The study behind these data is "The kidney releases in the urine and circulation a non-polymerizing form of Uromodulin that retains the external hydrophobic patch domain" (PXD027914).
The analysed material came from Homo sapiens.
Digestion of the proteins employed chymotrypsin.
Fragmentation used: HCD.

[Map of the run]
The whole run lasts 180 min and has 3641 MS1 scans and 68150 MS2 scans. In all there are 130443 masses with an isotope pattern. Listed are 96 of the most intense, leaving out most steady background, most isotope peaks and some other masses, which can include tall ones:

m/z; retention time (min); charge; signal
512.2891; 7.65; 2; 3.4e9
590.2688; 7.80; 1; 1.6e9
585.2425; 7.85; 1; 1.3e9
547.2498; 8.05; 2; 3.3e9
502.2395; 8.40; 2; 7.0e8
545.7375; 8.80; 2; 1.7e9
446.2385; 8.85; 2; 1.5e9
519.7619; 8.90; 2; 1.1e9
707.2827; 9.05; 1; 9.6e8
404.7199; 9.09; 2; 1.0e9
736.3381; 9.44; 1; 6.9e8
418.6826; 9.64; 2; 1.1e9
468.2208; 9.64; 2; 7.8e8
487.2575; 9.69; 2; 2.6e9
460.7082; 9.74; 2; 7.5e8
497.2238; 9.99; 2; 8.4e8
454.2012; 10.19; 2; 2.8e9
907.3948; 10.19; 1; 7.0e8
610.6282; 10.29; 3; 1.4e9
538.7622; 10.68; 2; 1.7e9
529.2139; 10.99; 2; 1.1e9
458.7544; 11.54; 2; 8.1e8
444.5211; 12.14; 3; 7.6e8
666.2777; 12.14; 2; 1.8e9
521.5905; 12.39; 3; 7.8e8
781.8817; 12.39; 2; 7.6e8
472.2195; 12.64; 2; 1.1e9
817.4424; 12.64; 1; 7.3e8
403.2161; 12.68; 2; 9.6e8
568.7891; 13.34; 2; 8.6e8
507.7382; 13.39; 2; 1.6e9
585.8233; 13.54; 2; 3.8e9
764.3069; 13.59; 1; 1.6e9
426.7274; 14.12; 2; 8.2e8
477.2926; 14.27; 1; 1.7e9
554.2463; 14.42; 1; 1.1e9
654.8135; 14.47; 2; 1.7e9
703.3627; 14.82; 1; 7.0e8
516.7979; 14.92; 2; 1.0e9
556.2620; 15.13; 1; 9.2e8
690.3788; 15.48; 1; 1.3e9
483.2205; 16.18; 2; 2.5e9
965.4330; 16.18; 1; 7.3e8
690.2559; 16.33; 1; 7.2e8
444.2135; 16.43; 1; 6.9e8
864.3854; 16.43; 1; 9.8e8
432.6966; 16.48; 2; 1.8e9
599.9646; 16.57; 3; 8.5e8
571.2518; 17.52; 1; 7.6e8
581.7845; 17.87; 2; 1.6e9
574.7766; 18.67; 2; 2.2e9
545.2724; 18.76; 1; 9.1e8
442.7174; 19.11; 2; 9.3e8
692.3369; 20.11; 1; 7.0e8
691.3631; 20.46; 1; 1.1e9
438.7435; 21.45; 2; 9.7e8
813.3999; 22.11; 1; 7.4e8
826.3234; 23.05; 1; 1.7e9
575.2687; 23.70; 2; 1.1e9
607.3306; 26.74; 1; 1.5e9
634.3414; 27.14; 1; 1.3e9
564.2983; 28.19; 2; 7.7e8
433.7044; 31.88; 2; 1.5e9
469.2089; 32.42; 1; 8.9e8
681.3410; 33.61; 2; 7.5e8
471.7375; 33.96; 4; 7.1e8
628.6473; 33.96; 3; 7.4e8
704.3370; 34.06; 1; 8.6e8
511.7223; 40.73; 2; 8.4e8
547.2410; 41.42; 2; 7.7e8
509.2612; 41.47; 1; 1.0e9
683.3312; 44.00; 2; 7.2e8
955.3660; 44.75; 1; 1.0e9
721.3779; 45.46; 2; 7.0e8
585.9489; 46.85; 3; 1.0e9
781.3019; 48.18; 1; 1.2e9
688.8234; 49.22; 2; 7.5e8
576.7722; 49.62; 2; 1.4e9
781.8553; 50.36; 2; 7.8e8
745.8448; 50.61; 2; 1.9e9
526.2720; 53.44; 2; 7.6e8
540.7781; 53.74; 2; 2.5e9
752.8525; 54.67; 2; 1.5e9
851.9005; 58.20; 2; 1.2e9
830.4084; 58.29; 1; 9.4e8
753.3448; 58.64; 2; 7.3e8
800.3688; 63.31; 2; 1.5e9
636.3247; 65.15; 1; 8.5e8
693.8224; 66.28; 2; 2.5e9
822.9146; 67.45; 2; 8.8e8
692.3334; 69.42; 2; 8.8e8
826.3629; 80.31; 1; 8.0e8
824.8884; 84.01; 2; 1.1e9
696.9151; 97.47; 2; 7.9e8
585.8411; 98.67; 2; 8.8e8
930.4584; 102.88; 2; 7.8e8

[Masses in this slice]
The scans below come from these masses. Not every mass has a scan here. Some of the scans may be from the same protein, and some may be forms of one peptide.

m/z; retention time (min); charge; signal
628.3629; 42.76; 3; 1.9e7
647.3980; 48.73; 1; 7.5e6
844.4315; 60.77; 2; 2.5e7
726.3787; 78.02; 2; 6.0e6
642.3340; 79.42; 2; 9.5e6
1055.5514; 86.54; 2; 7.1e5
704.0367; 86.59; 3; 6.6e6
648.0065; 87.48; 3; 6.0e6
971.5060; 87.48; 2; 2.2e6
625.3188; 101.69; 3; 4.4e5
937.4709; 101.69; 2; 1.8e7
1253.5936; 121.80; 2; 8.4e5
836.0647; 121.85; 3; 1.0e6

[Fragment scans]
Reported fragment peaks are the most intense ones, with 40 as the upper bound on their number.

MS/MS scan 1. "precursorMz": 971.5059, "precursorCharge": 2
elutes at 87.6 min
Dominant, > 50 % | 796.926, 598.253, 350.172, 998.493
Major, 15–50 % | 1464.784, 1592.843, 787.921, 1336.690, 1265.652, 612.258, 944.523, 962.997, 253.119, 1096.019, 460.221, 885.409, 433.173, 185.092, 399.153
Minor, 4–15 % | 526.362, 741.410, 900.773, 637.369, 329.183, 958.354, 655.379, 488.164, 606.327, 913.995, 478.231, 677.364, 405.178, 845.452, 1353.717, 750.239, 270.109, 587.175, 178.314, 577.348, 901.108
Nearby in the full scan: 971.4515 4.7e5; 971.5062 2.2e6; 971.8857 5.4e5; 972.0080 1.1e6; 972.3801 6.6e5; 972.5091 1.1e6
Possible peptides: {"DQDEIQRLPGLAKQPSF": "confident, 99%"}
From: Lysosomal protective protein (CTSA, P10619)
Labelled peaks:
mz,ion
253.119,y2
350.172,y3
478.231,y4
606.327,y5
677.364,y6
944.523,y9
913.995,y16(2+)
488.164,b4
885.409,b7
998.493,b8
1265.652,b11
1336.690,b12
1464.784,b13
1592.843,b14
796.926,b14(2+)
845.452,b15(2+)
460.221,y4-H2O
787.921,b14-H2O(2+)
962.997,precursor-NH3(2+)
185.092,internal PS

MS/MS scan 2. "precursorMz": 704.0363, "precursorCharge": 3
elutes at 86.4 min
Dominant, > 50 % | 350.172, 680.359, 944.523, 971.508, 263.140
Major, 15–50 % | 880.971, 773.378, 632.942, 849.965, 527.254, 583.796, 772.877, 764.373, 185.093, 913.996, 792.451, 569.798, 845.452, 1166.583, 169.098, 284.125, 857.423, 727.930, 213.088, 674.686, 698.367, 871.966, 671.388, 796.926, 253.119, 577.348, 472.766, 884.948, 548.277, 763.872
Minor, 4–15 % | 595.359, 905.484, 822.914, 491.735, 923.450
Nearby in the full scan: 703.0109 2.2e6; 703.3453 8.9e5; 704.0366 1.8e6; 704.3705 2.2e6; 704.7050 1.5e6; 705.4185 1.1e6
Compared with scan 1, the neutral mass is about 168.09 Da heavier. Recurring here: that scan's y2, y3, y9 and y16(2+). Shifted by that mass, divided by the ion's charge: that scan's b8 to 1166.583 (b10 here), b14(2+) to 880.971 (b16(2+) here).
Possible peptides: {"APDQDEIQRLPGLAKQPSF": "confident, 99%"}
From: Lysosomal protective protein (CTSA, P10619)
Labelled peaks:
mz,ion
253.119,y2
350.172,y3
944.523,y9
472.766,y9(2+)
671.388,y12(2+)
727.930,y13(2+)
792.451,y14(2+)
849.965,y15(2+)
913.996,y16(2+)
971.508,y17(2+)
680.359,y18(3+)
169.098,b2
284.125,b3
527.254,b9(2+)
1166.583,b10
583.796,b10(2+)
880.971,b16(2+)
905.484,y16-NH3(2+)
871.966,b16-H2O(2+)
698.367,precursor-NH3(3+)
185.093,internal PS
213.088,internal PD
595.359,internal PGLAKQ

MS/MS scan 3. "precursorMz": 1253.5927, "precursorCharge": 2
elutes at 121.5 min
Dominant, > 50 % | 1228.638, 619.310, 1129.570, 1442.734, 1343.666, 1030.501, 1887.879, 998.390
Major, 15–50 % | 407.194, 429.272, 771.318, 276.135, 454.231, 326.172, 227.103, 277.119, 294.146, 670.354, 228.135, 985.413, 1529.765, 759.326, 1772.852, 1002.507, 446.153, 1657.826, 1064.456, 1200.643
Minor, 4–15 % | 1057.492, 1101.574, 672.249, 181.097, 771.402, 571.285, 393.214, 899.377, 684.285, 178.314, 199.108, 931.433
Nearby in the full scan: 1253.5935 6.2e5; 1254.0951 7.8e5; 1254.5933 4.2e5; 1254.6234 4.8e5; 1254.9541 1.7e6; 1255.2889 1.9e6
Possible peptides: {"SRTPEVTC[Carbamidomethyl]VVVDVSQDDPEVQF": "confident, 99%"}
Labelled peaks:
mz,ion
294.146,y2
393.214,y3
619.310,y5
1064.456,y9
571.285,b5
670.354,b6
771.402,b7
931.433,b8
1030.501,b9
1129.570,b10
1228.638,b11
1343.666,b12
1442.734,b13
1529.765,b14
1657.826,b15
1772.852,b16
1887.879,b17
1057.492,b19(2+)
276.135,y2-H2O
277.119,y2-NH3
1002.507,a9
1101.574,a10
1200.643,a11
181.097,internal TP-H2O
199.108,internal TP
227.103,internal PE
228.135,internal VQ
326.172,internal PEV
446.153,internal SQDD
454.231,internal PEVQ

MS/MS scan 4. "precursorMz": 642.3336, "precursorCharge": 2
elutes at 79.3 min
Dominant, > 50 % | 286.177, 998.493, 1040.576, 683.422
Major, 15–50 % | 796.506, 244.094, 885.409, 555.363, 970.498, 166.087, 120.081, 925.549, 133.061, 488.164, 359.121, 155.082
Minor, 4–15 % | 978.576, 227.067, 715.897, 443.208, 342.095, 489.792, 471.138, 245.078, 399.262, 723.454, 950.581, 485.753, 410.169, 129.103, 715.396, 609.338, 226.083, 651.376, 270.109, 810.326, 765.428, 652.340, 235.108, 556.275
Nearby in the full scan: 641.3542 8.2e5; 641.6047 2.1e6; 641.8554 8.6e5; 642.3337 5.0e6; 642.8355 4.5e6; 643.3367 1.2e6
Compared with scan 1, the neutral mass is about 658.34 Da lighter. The peaks in common include that scan's b4, b7 and b8. Moved by the same mass: scan 1's y9 to 286.177 (y3 here).
Possible peptides: {"DQDEIQRLPGL": "confident, 99%"}
From: Lysosomal protective protein (CTSA, P10619)
Labelled peaks:
mz,ion
286.177,y3
399.262,y4
555.363,y5
683.422,y6
796.506,y7
925.549,y8
1040.576,y9
244.094,b2
359.121,b3
488.164,b4
885.409,b7
443.208,b7(2+)
998.493,b8
226.083,b2-H2O
227.067,b2-NH3
342.095,b3-NH3
471.138,b4-NH3
970.498,a8
155.082,internal PG
245.078,internal DE

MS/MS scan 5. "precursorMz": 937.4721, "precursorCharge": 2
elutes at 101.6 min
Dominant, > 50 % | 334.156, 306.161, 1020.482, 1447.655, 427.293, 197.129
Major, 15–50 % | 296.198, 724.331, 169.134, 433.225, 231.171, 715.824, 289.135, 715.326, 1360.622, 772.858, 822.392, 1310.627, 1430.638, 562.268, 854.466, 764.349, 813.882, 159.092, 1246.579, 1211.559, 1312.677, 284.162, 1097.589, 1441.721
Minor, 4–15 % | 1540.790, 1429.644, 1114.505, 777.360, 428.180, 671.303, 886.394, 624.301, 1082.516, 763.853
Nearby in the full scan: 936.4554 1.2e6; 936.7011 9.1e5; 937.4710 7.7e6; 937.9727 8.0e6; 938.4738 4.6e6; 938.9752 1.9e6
Possible peptides: {"WFVESQKDPENSPVVL": "confident, 99%"}
From: Lysosomal protective protein (CTSA, P10619)
Labelled peaks:
mz,ion
231.171,y2
427.293,y4
854.466,y8
1097.589,y10
1312.677,y12
1441.721,y13
1540.790,y14
334.156,b2
433.225,b3
562.268,b4
777.360,b6
1020.482,b8
1246.579,b10
1360.622,b11
1447.655,b12
724.331,b12(2+)
772.858,b13(2+)
822.392,b14(2+)
1429.644,b12-H2O
1430.638,b12-NH3
715.326,b12-H2O(2+)
715.824,b12-NH3(2+)
763.853,b13-H2O(2+)
764.349,b13-NH3(2+)
813.882,b14-NH3(2+)
306.161,a2
169.134,internal PV-CO
197.129,internal PV
284.162,internal SPV
296.198,internal PVV
428.180,internal PENS
624.301,internal PENSPV
159.092,W immonium

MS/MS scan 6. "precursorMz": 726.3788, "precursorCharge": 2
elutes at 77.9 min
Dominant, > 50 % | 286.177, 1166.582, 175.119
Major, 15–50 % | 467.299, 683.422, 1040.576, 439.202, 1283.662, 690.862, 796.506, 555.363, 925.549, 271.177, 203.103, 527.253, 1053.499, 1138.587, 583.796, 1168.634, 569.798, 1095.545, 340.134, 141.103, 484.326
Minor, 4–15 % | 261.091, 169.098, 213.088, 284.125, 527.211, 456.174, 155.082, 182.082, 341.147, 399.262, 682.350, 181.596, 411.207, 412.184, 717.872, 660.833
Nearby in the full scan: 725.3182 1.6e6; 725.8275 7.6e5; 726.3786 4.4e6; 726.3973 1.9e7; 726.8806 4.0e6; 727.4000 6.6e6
Compared with scan 4, this peptide measures about 168.09 Da heavier. Shared peaks include that scan's y3, y4, y5, y6, y7, y8 and y9. Moved by the same mass, divided by the ion's charge: that scan's b2 to 412.184 (b4 here), b3 to 527.211 (b5 here), b7 to 1053.499 (b9 here), b7(2+) to 527.253 (b9(2+) here), b8 to 1166.582 (b10 here).
Possible peptides: {"APDQDEIQRLPGL": "confident, 99%"}
From: Lysosomal protective protein (CTSA, P10619)
Labelled peaks:
mz,ion
286.177,y3
399.262,y4
555.363,y5
683.422,y6
796.506,y7
925.549,y8
1040.576,y9
1168.634,y10
1283.662,y11
690.862,y12(2+)
169.098,b2
284.125,b3
412.184,b4
527.211,b5
1053.499,b9
527.253,b9(2+)
1166.582,b10
583.796,b10(2+)
660.833,b12(2+)
682.350,y12-NH3(2+)
141.103,a2
1138.587,a10
717.872,precursor-NH3(2+)
155.082,internal PG
213.088,internal PD
341.147,internal PDQ
456.174,internal PDQD

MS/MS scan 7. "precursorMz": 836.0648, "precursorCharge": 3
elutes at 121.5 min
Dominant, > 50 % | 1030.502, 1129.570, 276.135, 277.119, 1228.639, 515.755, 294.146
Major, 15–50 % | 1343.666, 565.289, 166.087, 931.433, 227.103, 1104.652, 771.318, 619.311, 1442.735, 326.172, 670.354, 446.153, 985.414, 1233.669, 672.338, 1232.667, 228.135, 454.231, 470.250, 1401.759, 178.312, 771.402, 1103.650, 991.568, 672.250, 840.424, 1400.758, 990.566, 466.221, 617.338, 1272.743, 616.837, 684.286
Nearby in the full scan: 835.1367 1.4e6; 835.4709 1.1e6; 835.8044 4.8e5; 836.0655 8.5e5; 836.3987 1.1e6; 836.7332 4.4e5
The same neutral mass as scan 3, in a different charge state and at about the same time. Recurring here: scan 3's b8, b9, b10, b11, b12, b13, y2 and y5.
Possible peptides: {"SRTPEVTC[Carbamidomethyl]VVVDVSQDDPEVQF": "confident, 99%"}
Labelled peaks:
mz,ion
166.087,y1
294.146,y2
619.311,y5
670.354,b6
771.402,b7
931.433,b8
466.221,b8(2+)
1030.502,b9
515.755,b9(2+)
1129.570,b10
565.289,b10(2+)
1228.639,b11
1343.666,b12
672.338,b12(2+)
1442.735,b13
276.135,y2-H2O
277.119,y2-NH3
227.103,internal PE
228.135,internal VQ
326.172,internal PEV
446.153,internal SQDD
454.231,internal PEVQ

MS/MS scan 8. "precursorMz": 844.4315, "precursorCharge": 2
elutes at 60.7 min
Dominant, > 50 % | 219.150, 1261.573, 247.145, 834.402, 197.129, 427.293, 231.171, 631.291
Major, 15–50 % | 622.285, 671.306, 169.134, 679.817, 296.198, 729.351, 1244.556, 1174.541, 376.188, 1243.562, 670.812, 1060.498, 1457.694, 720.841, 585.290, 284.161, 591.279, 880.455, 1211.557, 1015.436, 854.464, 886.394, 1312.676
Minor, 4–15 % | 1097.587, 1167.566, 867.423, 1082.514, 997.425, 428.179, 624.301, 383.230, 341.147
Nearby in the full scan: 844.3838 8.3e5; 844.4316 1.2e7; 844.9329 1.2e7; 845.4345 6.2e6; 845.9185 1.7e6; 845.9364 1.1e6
Against scan 5, the neutral mass is about 186.08 Da lighter. The peaks in common include that scan's y2, y4, y8, y10 and y12. Moved by the same mass: scan 5's b3 to 247.145 (b2 here), b4 to 376.188 (b3 here), b6 to 591.279 (b5 here), b8 to 834.402 (b7 here), b10 to 1060.498 (b9 here).
Possible peptides: {"FVESQKDPENSPVVL": "confident, 99%"}
From: Lysosomal protective protein (CTSA, P10619)
Labelled peaks:
mz,ion
231.171,y2
427.293,y4
854.464,y8
1097.587,y10
1312.676,y12
247.145,b2
376.188,b3
591.279,b5
834.402,b7
1060.498,b9
1174.541,b10
1261.573,b11
631.291,b11(2+)
679.817,b12(2+)
1457.694,b13
729.351,b13(2+)
1243.562,b11-H2O
1244.556,b11-NH3
622.285,b11-H2O(2+)
670.812,b12-H2O(2+)
671.306,b12-NH3(2+)
720.841,b13-NH3(2+)
219.150,a2
169.134,internal PV-CO
197.129,internal PV
284.161,internal SPV
296.198,internal PVV
341.147,internal PEN
383.230,internal SPVV
428.179,internal PENS
624.301,internal PENSPV

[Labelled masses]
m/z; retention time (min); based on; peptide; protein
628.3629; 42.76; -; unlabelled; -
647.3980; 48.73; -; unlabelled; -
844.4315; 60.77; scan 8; FVESQKDPENSPVVL; CTSA
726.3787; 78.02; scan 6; APDQDEIQRLPGL; CTSA
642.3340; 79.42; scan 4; DQDEIQRLPGL; CTSA
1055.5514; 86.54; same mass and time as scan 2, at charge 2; APDQDEIQRLPGLAKQPSF; CTSA
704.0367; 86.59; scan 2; APDQDEIQRLPGLAKQPSF; CTSA
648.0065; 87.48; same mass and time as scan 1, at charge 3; DQDEIQRLPGLAKQPSF; CTSA
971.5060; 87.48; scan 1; DQDEIQRLPGLAKQPSF; CTSA
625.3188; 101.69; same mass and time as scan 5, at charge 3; WFVESQKDPENSPVVL; CTSA
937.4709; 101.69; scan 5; WFVESQKDPENSPVVL; CTSA
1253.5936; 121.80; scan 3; SRTPEVTC[Carbamidomethyl]VVVDVSQDDPEVQF; -
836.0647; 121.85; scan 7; SRTPEVTC[Carbamidomethyl]VVVDVSQDDPEVQF; -

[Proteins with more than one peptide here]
- Scans 1, 2, 4, 5, 6 and 8: 6 peptides of Lysosomal protective protein (CTSA, P10619). These scans cover residues 29-47 and 65-80 of its 480 residues.